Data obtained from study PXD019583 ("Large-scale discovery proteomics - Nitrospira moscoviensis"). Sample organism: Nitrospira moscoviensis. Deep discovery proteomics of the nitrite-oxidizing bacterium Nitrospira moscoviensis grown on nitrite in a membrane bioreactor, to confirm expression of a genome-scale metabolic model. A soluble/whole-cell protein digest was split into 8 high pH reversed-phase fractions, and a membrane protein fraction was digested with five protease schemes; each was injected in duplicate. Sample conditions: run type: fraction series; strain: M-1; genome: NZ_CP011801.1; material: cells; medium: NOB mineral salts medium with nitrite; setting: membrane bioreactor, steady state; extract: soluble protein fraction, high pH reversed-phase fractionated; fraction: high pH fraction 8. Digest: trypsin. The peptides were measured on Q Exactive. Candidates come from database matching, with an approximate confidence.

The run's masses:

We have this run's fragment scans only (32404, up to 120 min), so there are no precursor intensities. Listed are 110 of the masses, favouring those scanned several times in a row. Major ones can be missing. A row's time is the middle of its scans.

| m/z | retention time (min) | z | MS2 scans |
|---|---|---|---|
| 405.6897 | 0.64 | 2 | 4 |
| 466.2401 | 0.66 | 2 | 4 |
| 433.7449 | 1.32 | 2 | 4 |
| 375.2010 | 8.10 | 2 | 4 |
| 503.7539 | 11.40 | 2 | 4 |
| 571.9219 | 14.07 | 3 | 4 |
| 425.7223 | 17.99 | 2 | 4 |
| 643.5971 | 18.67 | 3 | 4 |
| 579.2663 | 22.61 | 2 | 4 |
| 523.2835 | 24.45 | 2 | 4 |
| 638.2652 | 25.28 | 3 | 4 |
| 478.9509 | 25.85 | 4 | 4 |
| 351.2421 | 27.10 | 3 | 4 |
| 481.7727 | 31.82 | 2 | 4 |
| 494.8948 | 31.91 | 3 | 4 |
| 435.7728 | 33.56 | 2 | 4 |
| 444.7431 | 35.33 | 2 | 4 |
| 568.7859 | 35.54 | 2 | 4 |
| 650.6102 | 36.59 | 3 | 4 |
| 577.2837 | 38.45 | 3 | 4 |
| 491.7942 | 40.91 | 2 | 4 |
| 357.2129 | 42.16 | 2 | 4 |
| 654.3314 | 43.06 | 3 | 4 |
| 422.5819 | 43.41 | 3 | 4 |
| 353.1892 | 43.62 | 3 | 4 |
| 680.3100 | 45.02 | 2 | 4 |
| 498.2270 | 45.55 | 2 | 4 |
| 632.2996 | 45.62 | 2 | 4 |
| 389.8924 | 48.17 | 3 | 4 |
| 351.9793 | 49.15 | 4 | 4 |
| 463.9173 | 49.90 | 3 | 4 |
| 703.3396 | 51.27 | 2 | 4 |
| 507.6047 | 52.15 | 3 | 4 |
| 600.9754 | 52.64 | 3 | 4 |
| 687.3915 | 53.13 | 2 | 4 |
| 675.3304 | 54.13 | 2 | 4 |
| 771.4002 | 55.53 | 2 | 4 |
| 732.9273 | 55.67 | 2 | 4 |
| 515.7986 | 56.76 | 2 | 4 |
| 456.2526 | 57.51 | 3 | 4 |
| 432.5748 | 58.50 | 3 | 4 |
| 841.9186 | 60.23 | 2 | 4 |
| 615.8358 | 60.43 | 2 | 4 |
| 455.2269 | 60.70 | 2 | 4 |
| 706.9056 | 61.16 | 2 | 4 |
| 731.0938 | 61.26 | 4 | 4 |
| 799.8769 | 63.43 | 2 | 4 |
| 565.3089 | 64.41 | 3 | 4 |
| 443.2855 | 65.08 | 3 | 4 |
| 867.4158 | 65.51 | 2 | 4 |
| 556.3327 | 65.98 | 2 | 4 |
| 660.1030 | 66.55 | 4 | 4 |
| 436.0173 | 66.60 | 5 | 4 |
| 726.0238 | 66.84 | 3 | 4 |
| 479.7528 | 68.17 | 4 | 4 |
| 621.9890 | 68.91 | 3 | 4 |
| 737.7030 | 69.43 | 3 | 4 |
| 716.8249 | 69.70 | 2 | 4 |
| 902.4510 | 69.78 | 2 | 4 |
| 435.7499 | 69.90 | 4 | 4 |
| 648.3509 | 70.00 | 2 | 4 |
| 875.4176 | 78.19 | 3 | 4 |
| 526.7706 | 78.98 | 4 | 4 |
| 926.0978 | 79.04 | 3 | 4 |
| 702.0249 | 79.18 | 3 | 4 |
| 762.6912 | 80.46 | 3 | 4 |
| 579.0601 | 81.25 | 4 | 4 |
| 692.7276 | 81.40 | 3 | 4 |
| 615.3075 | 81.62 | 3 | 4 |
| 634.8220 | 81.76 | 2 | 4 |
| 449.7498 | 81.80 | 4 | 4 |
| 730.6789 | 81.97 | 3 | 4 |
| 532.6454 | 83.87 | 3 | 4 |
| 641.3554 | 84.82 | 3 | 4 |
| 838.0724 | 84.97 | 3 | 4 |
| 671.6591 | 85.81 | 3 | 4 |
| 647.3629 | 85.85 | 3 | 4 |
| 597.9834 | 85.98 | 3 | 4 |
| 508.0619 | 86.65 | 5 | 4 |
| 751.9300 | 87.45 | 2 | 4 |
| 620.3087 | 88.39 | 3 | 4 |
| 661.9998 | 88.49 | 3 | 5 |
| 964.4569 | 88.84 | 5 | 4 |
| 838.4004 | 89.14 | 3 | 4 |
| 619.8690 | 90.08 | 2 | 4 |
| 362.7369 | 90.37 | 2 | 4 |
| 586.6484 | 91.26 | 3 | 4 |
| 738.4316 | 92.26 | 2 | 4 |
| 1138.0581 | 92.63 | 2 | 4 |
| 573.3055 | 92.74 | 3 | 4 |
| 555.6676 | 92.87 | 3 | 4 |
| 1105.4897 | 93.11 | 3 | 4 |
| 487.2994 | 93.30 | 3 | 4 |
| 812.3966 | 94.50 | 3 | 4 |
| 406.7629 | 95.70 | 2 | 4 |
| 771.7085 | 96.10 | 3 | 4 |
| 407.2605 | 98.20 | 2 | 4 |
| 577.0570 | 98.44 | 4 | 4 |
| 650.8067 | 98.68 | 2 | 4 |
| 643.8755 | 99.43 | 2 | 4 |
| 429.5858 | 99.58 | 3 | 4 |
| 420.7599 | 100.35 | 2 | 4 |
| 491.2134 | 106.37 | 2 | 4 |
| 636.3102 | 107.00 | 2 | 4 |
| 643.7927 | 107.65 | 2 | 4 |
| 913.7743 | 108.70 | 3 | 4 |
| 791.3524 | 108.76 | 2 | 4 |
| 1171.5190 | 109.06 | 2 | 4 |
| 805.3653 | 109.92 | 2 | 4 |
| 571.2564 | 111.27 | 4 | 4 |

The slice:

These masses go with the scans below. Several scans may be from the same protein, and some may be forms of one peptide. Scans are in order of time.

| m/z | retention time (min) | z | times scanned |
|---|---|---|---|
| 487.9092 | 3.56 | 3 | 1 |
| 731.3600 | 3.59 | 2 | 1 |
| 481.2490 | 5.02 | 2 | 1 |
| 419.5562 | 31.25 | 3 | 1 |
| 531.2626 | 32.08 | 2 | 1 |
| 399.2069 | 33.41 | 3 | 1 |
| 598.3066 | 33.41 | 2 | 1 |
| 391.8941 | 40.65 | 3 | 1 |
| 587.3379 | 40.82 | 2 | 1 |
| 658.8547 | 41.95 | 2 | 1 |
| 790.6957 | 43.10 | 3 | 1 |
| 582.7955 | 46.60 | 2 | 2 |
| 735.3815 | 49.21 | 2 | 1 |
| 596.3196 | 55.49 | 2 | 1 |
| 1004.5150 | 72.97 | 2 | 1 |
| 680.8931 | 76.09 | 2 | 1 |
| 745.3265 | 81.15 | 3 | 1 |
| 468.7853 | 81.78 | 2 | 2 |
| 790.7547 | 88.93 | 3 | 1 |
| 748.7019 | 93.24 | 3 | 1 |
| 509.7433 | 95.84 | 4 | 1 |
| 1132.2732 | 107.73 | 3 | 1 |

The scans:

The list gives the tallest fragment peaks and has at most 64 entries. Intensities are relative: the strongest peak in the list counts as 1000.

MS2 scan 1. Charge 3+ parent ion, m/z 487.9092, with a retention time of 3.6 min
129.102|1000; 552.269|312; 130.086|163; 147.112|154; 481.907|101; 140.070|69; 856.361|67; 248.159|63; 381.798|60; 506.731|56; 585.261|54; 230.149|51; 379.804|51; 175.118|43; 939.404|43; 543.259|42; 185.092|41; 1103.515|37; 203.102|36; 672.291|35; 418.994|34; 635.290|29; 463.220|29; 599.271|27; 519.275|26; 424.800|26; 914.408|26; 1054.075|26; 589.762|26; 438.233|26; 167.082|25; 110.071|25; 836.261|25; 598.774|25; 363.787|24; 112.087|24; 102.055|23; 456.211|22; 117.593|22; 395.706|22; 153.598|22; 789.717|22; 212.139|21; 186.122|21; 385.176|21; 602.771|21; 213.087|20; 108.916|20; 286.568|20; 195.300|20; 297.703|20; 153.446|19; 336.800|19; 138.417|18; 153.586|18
Potential peptides: {"ETKPTDRDSPSTK": "90%"}
Protein: Guanylate kinase (gmk, A0A0K2GC13)
What each peak is: {"a1": 102.06, "imm R-NH3": 112.09, "y1-H2O": 129.10, "y1-NH3": 130.09, "y1": 147.11, "a2": 203.10, "b2-H2O": 213.09, "y2-H2O": 230.15, "y2": 248.16, "y7++": 395.71, "b4-H2O": 438.23, "b8-H2O++": 463.22, "parent-H2O+++": 481.91, "b9-H2O++": 506.73, "y5": 519.28, "y10-H2O++": 543.26, "y10++": 552.27, "internal PTDRD": 585.26, "b11-H2O++": 598.77, "b11-NH3++": 599.27, "internal PTDRDS": 672.29, "y10": 1103.52}

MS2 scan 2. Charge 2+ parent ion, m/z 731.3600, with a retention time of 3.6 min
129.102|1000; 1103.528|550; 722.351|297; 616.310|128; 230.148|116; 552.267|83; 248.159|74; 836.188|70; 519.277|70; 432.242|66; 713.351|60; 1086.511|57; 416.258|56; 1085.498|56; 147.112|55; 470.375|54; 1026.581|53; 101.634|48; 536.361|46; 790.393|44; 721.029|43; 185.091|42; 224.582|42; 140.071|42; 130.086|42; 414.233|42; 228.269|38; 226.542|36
The same neutral mass as scan 1, at another charge and at about the same time. The peaks in common include scan 1's y1, y2, y5, y10 and y10++.
Potential peptides: {"ETKPTDRDSPSTK": "99%"}
Protein: Guanylate kinase (gmk, A0A0K2GC13)
What each peak is: {"y1-H2O": 129.10, "y1-NH3": 130.09, "y1": 147.11, "internal SP": 185.09, "y2-H2O": 230.15, "y2": 248.16, "y4-H2O": 414.23, "y4": 432.24, "y5": 519.28, "y10++": 552.27, "y11++": 616.31, "parent-H2O++": 722.35, "y7": 790.39, "y10-NH3": 1086.51, "y10": 1103.53}

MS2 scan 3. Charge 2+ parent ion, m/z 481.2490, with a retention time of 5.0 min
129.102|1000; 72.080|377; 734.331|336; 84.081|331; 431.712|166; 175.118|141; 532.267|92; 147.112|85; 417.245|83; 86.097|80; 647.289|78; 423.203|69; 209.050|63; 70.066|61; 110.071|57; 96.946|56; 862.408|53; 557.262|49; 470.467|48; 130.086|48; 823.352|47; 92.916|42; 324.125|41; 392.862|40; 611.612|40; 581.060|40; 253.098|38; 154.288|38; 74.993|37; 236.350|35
Potential peptides: {"VKSDDLER": "99%"}
Protein: OmpA-like domain-containing protein (NITMOv2_2507, A0A0K2GD97)
What each peak is: {"imm V": 72.08, "imm K-NH3": 84.08, "imm L/I": 86.10, "y1": 175.12, "y3": 417.25, "y7-NH3++": 423.20, "y7++": 431.71, "y4": 532.27, "y5": 647.29, "y6": 734.33, "y7": 862.41}

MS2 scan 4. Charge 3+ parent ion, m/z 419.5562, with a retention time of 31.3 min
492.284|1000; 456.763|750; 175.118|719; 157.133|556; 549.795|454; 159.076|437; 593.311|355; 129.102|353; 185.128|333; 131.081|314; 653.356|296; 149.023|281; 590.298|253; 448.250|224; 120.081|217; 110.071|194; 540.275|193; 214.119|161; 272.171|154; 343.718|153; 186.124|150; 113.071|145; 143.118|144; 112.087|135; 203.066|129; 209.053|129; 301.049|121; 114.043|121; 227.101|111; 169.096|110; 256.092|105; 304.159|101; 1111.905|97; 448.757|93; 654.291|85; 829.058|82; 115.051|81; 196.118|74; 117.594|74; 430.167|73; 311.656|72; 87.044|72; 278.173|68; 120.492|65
Potential peptides: {"ASDAPEEILRR": "99%"}
Protein: Guanylate kinase (gmk, A0A0K2GC13)
What each peak is: {"imm R-NH3": 112.09, "a2": 131.08, "b2": 159.08, "internal AP": 169.10, "y1": 175.12, "internal SD": 203.07, "internal PE": 227.10, "b3-H2O": 256.09, "y5++": 343.72, "y7-NH3++": 448.25, "y7++": 456.76, "y8++": 492.28, "y9++": 549.80, "y10++": 593.31}

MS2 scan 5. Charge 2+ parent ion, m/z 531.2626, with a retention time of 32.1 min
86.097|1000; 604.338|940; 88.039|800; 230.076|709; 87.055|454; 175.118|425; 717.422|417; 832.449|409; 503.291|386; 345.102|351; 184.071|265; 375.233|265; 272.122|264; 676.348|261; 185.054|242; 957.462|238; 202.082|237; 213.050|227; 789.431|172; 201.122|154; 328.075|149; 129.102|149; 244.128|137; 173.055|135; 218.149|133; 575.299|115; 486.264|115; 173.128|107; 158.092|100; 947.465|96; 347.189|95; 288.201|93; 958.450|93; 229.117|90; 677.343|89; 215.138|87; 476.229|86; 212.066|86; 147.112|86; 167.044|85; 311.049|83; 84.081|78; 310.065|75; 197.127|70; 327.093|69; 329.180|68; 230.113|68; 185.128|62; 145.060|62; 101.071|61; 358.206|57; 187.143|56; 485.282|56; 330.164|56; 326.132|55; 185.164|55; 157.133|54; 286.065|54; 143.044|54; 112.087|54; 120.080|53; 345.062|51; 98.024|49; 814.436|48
Potential peptides: {"NDDLTQSLR": "99%"}
Protein: Guanylate kinase (gmk, A0A0K2GC13)
What each peak is: {"imm L/I": 86.10, "a1": 87.06, "imm D": 88.04, "imm Q": 101.07, "imm R-NH3": 112.09, "y1-NH3": 158.09, "internal SL-CO": 173.13, "y1": 175.12, "internal LT-CO": 187.14, "internal LT-H2O": 197.13, "internal SL": 201.12, "a2": 202.08, "b2-H2O": 212.07, "b2-NH3": 213.05, "internal LT": 215.14, "internal DL": 229.12, "b2": 230.08, "internal TQ": 230.11, "y2": 288.20, "b3-H2O": 327.09, "b3-NH3": 328.08, "internal QSL": 329.18, "internal DLT": 330.16, "b3": 345.10, "y3-NH3": 358.21, "y3": 375.23, "y4-H2O": 485.28, "y4-NH3": 486.26, "y4": 503.29, "y5": 604.34, "y6": 717.42, "y7-H2O": 814.44, "y7": 832.45}

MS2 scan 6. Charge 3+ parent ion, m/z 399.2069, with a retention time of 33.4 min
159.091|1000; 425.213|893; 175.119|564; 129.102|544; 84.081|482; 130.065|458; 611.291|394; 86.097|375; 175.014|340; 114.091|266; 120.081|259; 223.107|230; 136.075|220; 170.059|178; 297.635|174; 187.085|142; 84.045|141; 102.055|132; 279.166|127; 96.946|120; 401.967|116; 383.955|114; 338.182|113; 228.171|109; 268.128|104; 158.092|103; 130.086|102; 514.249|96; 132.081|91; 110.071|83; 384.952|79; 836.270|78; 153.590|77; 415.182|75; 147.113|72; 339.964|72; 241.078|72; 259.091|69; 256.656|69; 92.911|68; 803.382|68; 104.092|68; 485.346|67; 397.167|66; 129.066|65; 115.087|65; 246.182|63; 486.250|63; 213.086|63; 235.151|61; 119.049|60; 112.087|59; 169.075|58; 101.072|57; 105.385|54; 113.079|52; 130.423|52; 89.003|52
Potential peptides: {"VKEEVWSYR": "98%"}
Protein: Guanylate kinase (gmk, A0A0K2GC13)
What each peak is: {"imm E-H2O": 84.05, "imm K-NH3": 84.08, "imm E": 102.06, "imm R-NH3": 112.09, "imm Y": 136.08, "y1-NH3": 158.09, "imm W": 159.09, "y1": 175.12, "b2": 228.17, "y4-NH3++": 297.64, "y2": 338.18, "y3": 425.21, "b4": 486.25, "y4": 611.29}

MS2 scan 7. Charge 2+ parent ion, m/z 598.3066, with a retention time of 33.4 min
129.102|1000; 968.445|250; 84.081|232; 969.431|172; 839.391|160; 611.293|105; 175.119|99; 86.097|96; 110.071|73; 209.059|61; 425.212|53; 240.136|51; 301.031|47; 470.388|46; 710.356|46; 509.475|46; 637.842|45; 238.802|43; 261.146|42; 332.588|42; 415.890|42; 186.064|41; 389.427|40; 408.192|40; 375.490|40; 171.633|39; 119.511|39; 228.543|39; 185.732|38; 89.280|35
Same neutral mass as scan 6, at another charge and at about the same time. The peaks in common include scan 6's y1, y3 and y4.
Potential peptides: {"VKEEVWSYR": "98%"}
Protein: Guanylate kinase (gmk, A0A0K2GC13)
What each peak is: {"imm K-NH3": 84.08, "y1": 175.12, "y3-NH3": 408.19, "y3": 425.21, "y4": 611.29, "y5": 710.36, "y6": 839.39, "y7": 968.45}

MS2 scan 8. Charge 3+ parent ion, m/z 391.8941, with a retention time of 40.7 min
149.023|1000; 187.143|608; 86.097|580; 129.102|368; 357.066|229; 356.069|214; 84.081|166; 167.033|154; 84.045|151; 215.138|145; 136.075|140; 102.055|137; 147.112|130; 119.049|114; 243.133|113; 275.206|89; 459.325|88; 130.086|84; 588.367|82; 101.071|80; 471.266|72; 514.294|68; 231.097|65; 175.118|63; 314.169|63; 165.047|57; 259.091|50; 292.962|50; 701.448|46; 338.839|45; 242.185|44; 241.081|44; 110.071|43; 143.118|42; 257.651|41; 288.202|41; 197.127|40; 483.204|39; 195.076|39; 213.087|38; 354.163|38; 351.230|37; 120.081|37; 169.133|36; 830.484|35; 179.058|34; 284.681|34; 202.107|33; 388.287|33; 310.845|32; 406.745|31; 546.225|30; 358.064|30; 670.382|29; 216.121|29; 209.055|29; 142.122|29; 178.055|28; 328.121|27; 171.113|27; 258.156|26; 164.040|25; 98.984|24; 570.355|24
Potential peptides: {"TLEELEALKK": "99%"}
Protein: OmpA-like domain-containing protein (NITMOv2_2507, A0A0K2GD97)
What each peak is: {"imm E-H2O": 84.05, "imm K-NH3": 84.08, "imm L/I": 86.10, "imm E": 102.06, "y1-H2O": 129.10, "y1-NH3": 130.09, "y1": 147.11, "a2": 187.14, "b2-H2O": 197.13, "b2": 215.14, "y2": 275.21, "internal LEA": 314.17, "y6++": 351.23, "y3": 388.29, "y7-H2O++": 406.75, "y4": 459.33, "y8-H2O++": 471.27, "y5-H2O": 570.36, "y5": 588.37, "y6": 701.45, "y7": 830.48}

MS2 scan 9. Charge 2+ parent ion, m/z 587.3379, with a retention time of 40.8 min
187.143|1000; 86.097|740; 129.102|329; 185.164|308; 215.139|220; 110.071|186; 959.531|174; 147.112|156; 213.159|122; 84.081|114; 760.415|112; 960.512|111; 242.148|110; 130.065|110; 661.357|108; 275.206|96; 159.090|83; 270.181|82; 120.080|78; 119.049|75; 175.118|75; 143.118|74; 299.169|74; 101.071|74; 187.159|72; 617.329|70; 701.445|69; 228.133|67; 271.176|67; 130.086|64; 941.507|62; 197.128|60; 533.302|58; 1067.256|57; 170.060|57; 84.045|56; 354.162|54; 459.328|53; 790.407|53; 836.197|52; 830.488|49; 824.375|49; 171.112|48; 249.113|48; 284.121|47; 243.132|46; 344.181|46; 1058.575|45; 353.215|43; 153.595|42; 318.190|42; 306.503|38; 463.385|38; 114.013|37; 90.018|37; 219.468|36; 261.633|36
The same neutral mass as scan 8, in a different charge state and at about the same time. The peaks in common include that scan's b2, y1, y2, y4, y6 and y7.
Potential peptides: {"TLEELEALKK": "99%"}
Protein: OmpA-like domain-containing protein (NITMOv2_2507, A0A0K2GD97)
What each peak is: {"imm E-H2O": 84.05, "imm K-NH3": 84.08, "imm L/I": 86.10, "y1-H2O": 129.10, "y1-NH3": 130.09, "y1": 147.11, "a2": 187.14, "b2-H2O": 197.13, "b2": 215.14, "internal LE": 243.13, "y2": 275.21, "b3": 344.18, "y4": 459.33, "y6": 701.45, "y7": 830.49, "y8-H2O": 941.51, "y8": 959.53}
Probably co-isolated: IGGALVQTTVGR/2 at m/z 586.34, with b2 171.11, y1 175.12, b3 228.13, b4 299.17, y5 533.30, y6 661.36

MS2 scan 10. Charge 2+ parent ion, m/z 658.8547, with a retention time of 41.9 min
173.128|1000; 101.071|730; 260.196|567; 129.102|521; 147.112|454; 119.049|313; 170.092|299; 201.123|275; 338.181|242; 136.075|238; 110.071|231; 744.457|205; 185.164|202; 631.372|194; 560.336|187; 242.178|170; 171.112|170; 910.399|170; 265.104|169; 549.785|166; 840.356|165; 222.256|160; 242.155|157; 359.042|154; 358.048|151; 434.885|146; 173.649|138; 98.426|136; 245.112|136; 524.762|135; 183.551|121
Potential peptides: {"SLQDEIAKGDIK": "99%"}
Protein: OmpA-like domain-containing protein (NITMOv2_2507, A0A0K2GD97)
What each peak is: {"imm Q": 101.07, "y1-H2O": 129.10, "y1": 147.11, "a2": 173.13, "b2": 201.12, "y2": 260.20, "y10-H2O++": 549.79, "y5": 560.34, "y6": 631.37, "y7": 744.46}

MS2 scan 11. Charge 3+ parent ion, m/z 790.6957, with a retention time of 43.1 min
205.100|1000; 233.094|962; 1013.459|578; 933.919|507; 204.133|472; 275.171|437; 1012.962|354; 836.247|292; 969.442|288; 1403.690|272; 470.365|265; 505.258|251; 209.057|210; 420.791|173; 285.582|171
Potential peptides: {"TMISAGGYADTRPVESNDTEAGK": "90%"}
Protein: OmpA-like domain-containing protein (NITMOv2_2507, A0A0K2GD97)
What each peak is: {"y2": 204.13, "a2": 205.10, "b2": 233.09, "y3": 275.17, "y5": 505.26, "y18++": 933.92, "y19++": 969.44, "y20++": 1012.96, "y20++ isotope": 1013.46, "y13": 1403.69}

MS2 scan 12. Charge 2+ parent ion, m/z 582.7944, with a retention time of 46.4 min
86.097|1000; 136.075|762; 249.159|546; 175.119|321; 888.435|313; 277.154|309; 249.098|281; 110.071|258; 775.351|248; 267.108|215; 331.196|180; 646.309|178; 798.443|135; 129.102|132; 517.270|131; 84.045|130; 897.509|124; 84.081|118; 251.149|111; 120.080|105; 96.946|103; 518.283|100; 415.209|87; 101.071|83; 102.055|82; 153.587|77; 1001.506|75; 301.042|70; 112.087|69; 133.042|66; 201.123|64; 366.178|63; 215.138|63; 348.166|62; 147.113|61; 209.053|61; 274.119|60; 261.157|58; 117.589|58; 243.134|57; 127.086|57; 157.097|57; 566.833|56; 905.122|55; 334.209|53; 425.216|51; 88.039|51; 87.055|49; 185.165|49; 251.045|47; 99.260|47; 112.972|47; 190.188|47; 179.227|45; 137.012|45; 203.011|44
Potential peptides: {"YLIEEGGIDR": "99%"}
Protein: OmpA-like domain-containing protein (NITMOv2_2507, A0A0K2GD97)
What each peak is: {"imm E-H2O": 84.05, "imm L/I": 86.10, "imm D": 88.04, "imm E": 102.06, "imm R-NH3": 112.09, "imm Y": 136.08, "y1": 175.12, "internal IE-CO": 215.14, "internal IE": 243.13, "a2": 249.16, "b2": 277.15, "y5": 517.27, "y6": 646.31, "y7": 775.35, "y8": 888.44, "y9": 1001.51}

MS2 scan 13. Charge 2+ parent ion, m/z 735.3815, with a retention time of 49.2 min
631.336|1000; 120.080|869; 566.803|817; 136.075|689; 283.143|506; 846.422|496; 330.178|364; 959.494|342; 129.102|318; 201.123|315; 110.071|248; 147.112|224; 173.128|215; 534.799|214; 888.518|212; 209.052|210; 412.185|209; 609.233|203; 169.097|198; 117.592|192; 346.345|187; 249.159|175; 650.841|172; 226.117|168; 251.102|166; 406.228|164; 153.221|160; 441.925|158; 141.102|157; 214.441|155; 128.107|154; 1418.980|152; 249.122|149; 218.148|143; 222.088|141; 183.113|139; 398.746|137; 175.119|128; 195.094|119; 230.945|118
Potential peptides: {"VTFYLSQPQTSAK": "99%"}
Protein: Lipoprotein (NITMOv2_1474, A0A0K2GAC5)
What each peak is: {"imm F": 120.08, "y1-H2O": 129.10, "imm Y": 136.08, "y1": 147.11, "a2": 173.13, "b2-H2O": 183.11, "b2": 201.12, "y2": 218.15, "internal QP": 226.12, "internal TF": 249.12, "b3-H2O": 330.18, "y4": 406.23, "internal TFY": 412.19, "y6": 631.34, "y8": 846.42}

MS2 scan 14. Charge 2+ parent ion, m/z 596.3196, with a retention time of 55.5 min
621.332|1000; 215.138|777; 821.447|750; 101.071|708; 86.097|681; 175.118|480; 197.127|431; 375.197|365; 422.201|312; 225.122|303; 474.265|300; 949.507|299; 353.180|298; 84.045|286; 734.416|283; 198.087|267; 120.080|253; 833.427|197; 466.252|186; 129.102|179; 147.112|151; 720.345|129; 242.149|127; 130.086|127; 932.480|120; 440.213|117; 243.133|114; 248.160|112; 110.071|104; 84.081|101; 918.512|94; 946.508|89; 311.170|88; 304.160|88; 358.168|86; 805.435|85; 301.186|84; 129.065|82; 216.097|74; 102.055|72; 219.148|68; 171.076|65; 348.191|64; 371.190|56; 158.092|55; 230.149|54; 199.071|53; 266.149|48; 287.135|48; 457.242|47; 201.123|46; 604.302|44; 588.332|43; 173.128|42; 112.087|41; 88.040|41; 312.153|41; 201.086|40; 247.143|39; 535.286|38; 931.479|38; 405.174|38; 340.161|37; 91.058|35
Potential peptides: {"ELQSIFVAER": "99%"}
Protein: Guanylate kinase (gmk, A0A0K2GC13)
What each peak is: {"imm E-H2O": 84.05, "imm L/I": 86.10, "imm Q": 101.07, "a1": 102.06, "imm R-NH3": 112.09, "imm F": 120.08, "y1-NH3": 158.09, "internal SI-CO": 173.13, "y1": 175.12, "internal QS-H2O": 198.09, "internal AE": 201.09, "internal SI": 201.12, "a2": 215.14, "internal QS": 216.10, "internal FV-CO": 219.15, "b2-H2O": 225.12, "internal LQ": 242.15, "b2": 243.13, "internal FV": 247.14, "y2-NH3": 287.14, "y2": 304.16, "y5++": 311.17, "internal SIF": 348.19, "b3-H2O": 353.18, "y3-NH3": 358.17, "b3": 371.19, "y3": 375.20, "b4-H2O": 440.21, "y4-NH3": 457.24, "y8-H2O++": 466.25, "y4": 474.27, "y5-NH3": 604.30, "y5": 621.33, "y6": 734.42, "y7": 821.45, "y8-NH3": 932.48, "y8": 949.51}

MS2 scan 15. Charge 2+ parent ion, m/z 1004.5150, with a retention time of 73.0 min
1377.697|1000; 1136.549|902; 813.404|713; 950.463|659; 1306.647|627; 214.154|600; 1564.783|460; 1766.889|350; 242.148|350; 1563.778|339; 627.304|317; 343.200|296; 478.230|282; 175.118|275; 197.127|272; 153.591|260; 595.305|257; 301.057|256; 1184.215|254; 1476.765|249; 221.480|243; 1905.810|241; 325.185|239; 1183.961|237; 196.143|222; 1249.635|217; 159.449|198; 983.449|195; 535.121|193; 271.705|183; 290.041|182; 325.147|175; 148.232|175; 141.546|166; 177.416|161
Potential peptides: {"QLTTSVAGLWHSVSYTTR as its M+1 isotope": "99%"}
Protein: Guanylate kinase (gmk, A0A0K2GC13)
What each peak is: {"y1": 175.12, "a2": 214.15, "b2": 242.15, "b3-H2O": 325.19, "b3": 343.20, "y5": 627.30, "y7": 813.40, "y8": 950.46, "y9": 1136.55, "y10": 1249.64, "y11": 1306.65, "y12": 1377.70, "y13": 1476.77, "y14": 1563.78, "y14 isotope": 1564.78}

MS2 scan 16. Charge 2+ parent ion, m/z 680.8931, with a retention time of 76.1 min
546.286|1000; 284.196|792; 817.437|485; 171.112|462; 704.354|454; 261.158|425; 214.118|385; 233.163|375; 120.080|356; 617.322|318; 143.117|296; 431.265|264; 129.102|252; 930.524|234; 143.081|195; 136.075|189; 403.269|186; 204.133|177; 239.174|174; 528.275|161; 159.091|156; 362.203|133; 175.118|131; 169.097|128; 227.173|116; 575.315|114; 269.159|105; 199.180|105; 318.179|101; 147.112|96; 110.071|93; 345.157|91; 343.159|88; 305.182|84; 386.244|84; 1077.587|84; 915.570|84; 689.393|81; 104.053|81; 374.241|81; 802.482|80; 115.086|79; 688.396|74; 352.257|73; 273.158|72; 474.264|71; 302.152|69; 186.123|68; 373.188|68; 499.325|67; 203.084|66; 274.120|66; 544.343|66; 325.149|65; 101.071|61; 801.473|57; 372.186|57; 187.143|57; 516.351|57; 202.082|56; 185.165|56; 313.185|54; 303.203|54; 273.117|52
Potential peptides: {"GILFIISAPSGTGK": "99%"}
Protein: Guanylate kinase (gmk, A0A0K2GC13)
What each peak is: {"imm F": 120.08, "y1-H2O": 129.10, "a2": 143.12, "y1": 147.11, "internal AP": 169.10, "b2": 171.11, "y2-H2O": 186.12, "internal IL-CO": 199.18, "y2": 204.13, "internal IL": 227.17, "internal LF-CO": 233.16, "internal LF": 261.16, "b3": 284.20, "y3": 305.18, "internal SAPS": 343.16, "y4": 362.20, "internal ILF": 374.24, "a4": 403.27, "b4": 431.27, "a5": 516.35, "y6-H2O": 528.28, "b5": 544.34, "y6": 546.29, "y7": 617.32, "y8": 704.35, "y9": 817.44, "y10": 930.52, "y11": 1077.59}
Probably co-isolated: AAAMVLIITGNVGK/2 at m/z 679.39, with b2 143.08, b3 214.12, y3 303.20, b4 345.16, y5 474.26, y6 575.32, y7 688.40, y8 801.47

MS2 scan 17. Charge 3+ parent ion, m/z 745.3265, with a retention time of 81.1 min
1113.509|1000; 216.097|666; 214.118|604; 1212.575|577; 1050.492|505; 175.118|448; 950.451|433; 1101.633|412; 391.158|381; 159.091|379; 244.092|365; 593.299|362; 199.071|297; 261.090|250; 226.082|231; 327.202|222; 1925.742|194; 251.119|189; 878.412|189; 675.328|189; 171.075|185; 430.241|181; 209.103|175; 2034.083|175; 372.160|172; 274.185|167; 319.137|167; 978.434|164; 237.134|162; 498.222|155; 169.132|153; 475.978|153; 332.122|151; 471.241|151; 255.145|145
Potential peptides: {"NEFMEYAHVYGNWYGTPR": "99%"}
Protein: Guanylate kinase (gmk, A0A0K2GC13)
What each peak is: {"imm W": 159.09, "y1": 175.12, "internal AH": 209.10, "a2": 216.10, "b2-H2O": 226.08, "internal HV": 237.13, "b2": 244.09, "y2-NH3": 255.15, "internal ME": 261.09, "b3": 391.16, "y4": 430.24, "y5": 593.30, "y11++": 675.33, "y8": 950.45, "y9": 1113.51, "y10": 1212.58}

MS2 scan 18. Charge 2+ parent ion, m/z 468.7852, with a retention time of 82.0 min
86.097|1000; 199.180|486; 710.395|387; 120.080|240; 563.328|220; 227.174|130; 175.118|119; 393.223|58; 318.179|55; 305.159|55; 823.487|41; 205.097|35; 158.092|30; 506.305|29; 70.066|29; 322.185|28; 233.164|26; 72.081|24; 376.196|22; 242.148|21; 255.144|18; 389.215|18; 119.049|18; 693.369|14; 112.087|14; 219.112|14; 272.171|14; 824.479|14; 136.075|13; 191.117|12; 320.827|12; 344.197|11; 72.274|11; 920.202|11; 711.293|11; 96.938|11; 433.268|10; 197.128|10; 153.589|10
Potential peptides: {"LLFGLAFR": "99%"}
Protein: DUF192 domain-containing protein (NITMOv2_4489, A0A0K2GIS7)
What each peak is: {"imm L/I": 86.10, "imm R-NH3": 112.09, "imm F": 120.08, "y1-NH3": 158.09, "y1": 175.12, "internal AF-CO": 191.12, "a2": 199.18, "internal FG": 205.10, "internal AF": 219.11, "b2": 227.17, "internal GLA": 242.15, "y2-NH3": 305.16, "internal LFG": 318.18, "y2": 322.19, "y3-NH3": 376.20, "internal FGLA": 389.22, "y3": 393.22, "y4": 506.31, "y5": 563.33, "y6-NH3": 693.37, "y6": 710.40}

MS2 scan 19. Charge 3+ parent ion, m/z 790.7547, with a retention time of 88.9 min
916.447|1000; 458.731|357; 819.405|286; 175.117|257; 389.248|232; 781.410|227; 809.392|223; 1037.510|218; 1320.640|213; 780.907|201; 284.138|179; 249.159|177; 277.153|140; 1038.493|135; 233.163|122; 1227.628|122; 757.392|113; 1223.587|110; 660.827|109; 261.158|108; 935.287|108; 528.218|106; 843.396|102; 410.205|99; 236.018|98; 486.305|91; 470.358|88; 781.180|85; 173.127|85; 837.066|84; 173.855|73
Potential peptides: {"KKFEDGVYIFILPPSMDTLR as its M+1 isotope": "90%"}
Protein: Guanylate kinase (gmk, A0A0K2GC13)
What each peak is: {"y1": 175.12, "internal IF-CO": 233.16, "internal YI-CO": 249.16, "internal IF": 261.16, "internal YI": 277.15, "y3": 389.25, "y7++": 410.21, "y8++": 458.73, "y7": 819.41, "y8": 916.45, "b10": 1227.63}

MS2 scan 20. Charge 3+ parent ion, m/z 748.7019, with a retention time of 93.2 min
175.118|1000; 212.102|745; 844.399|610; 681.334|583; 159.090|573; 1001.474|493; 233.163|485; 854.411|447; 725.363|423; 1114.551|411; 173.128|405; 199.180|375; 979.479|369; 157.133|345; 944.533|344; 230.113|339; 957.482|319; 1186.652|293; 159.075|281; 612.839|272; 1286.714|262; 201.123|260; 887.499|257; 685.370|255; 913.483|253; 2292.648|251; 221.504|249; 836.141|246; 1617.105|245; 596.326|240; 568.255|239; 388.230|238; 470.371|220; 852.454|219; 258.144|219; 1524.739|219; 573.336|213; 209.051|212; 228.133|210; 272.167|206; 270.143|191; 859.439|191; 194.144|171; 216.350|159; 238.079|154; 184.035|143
Potential peptides: {"DGLPPNGAMLYIFEENGLHR as its M+1 isotope": "90%"}
Protein: DUF192 domain-containing protein (NITMOv2_4489, A0A0K2GIS7)
What each peak is: {"y1": 175.12, "a3": 258.14, "internal PPNGAM": 568.26, "y5": 596.33, "y6": 725.36, "y7": 854.41, "y17++": 979.48, "y8": 1001.47, "y9": 1114.55}

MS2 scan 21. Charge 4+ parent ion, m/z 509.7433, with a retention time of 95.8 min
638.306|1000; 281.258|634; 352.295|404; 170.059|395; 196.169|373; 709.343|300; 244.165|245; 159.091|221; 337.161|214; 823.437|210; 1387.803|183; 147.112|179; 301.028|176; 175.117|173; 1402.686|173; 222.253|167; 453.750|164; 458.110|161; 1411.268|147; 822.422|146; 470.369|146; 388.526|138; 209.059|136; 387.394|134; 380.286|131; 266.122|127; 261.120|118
Potential peptides: no reliable match

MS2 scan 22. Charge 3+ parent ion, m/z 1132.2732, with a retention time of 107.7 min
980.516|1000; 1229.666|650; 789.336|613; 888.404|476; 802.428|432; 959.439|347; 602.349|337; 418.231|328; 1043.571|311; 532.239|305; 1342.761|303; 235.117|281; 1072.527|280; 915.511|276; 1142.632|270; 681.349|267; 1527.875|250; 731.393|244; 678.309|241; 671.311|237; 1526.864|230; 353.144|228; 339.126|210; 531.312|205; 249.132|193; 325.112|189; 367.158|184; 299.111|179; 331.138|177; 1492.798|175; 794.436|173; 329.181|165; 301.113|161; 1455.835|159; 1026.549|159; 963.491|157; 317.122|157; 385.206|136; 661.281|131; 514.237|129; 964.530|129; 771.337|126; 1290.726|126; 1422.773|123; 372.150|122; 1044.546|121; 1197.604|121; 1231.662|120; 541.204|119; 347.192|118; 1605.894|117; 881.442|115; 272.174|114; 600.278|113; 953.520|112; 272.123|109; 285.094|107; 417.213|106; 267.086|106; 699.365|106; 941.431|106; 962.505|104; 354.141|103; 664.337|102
Potential peptides: {"WIQGDAPLVPAFTDEQVALLSVQLAEALAEAK as its M+1 isotope": "90%"}
Protein: Lipoprotein (NITMOv2_1474, A0A0K2GAC5)
What each peak is: {"internal AEA": 272.12, "a2": 272.17, "internal QGD": 301.11, "y3-H2O": 329.18, "y3": 347.19, "internal QGDA": 372.15, "internal LAEA": 385.21, "internal PAFT": 417.21, "y4": 418.23, "y5": 531.31, "internal PAFTD": 532.24, "b5": 600.28, "y6": 602.35, "internal PAFTDE": 661.28, "b6": 671.31, "y7": 731.39, "y8": 802.43, "b8": 881.44, "y9": 915.51, "b9-H2O": 962.51, "b9-NH3": 963.49, "b9": 980.52, "y10-NH3": 1026.55, "y10": 1043.57, "y11": 1142.63, "y12": 1229.67, "y13": 1342.76, "y14": 1455.84, "y15": 1526.86, "y15 isotope": 1527.88}

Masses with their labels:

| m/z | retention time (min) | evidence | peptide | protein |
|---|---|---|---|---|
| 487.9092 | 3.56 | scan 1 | ETKPTDRDSPSTK | gmk |
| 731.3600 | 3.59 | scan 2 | ETKPTDRDSPSTK | gmk |
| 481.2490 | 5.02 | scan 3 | VKSDDLER | OmpA-like domain-containing protein (A0A0K2GD97) |
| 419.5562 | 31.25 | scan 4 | ASDAPEEILRR | gmk |
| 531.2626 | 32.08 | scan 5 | NDDLTQSLR | gmk |
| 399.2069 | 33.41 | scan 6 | VKEEVWSYR | gmk |
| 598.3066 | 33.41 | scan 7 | VKEEVWSYR | gmk |
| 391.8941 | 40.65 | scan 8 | TLEELEALKK | OmpA-like domain-containing protein (A0A0K2GD97) |
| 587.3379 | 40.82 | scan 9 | TLEELEALKK | OmpA-like domain-containing protein (A0A0K2GD97) |
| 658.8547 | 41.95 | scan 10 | SLQDEIAKGDIK | OmpA-like domain-containing protein (A0A0K2GD97) |
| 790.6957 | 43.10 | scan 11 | TMISAGGYADTRPVESNDTEAGK | OmpA-like domain-containing protein (A0A0K2GD97) |
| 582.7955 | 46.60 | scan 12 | YLIEEGGIDR | OmpA-like domain-containing protein (A0A0K2GD97) |
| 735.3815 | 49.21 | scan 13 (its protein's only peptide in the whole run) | VTFYLSQPQTSAK | Lipoprotein (A0A0K2GAC5) (rests on one peptide) |
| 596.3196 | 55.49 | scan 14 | ELQSIFVAER | gmk |
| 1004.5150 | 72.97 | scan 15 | QLTTSVAGLWHSVSYTTR as its M+1 isotope | gmk |
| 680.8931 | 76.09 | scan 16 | GILFIISAPSGTGK | gmk |
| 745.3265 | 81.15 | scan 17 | NEFMEYAHVYGNWYGTPR | gmk |
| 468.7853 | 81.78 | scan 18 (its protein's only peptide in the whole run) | LLFGLAFR | DUF192 domain-containing protein (A0A0K2GIS7) (rests on one peptide) |
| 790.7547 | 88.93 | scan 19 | KKFEDGVYIFILPPSMDTLR as its M+1 isotope | gmk |
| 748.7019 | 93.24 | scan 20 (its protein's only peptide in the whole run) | DGLPPNGAMLYIFEENGLHR as its M+1 isotope | DUF192 domain-containing protein (A0A0K2GIS7) (rests on one peptide) |
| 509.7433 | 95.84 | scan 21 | unknown | - |
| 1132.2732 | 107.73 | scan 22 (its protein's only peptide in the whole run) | WIQGDAPLVPAFTDEQVALLSVQLAEALAEAK as its M+1 isotope | Lipoprotein (A0A0K2GAC5) (rests on one peptide) |

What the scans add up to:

- Scans 1, 2, 4, 5, 6, 7, 14, 15, 16, 17 and 19: 9 peptides of Guanylate kinase (gmk, A0A0K2GC13). These scans cover residues 25-38, 44-61, 88-105, 132-151, 158-168, 172-180, 188-206 and 226-238 of its 238 residues.
- Scans 3, 8, 9, 10, 11 and 12: 5 peptides of OmpA-like domain-containing protein (NITMOv2_2507, A0A0K2GD97). These scans cover residues 28-37, 129-136, 363-374 and 458-490 of its 513 residues.
- Scans 13 and 22: 2 peptides of Lipoprotein (NITMOv2_1474, A0A0K2GAC5). These scans cover residues 88-119 and 124-136 of its 234 residues.
- Scans 18 and 20: 2 peptides of DUF192 domain-containing protein (NITMOv2_4489, A0A0K2GIS7). These scans cover residues 69-96 of its 170 residues.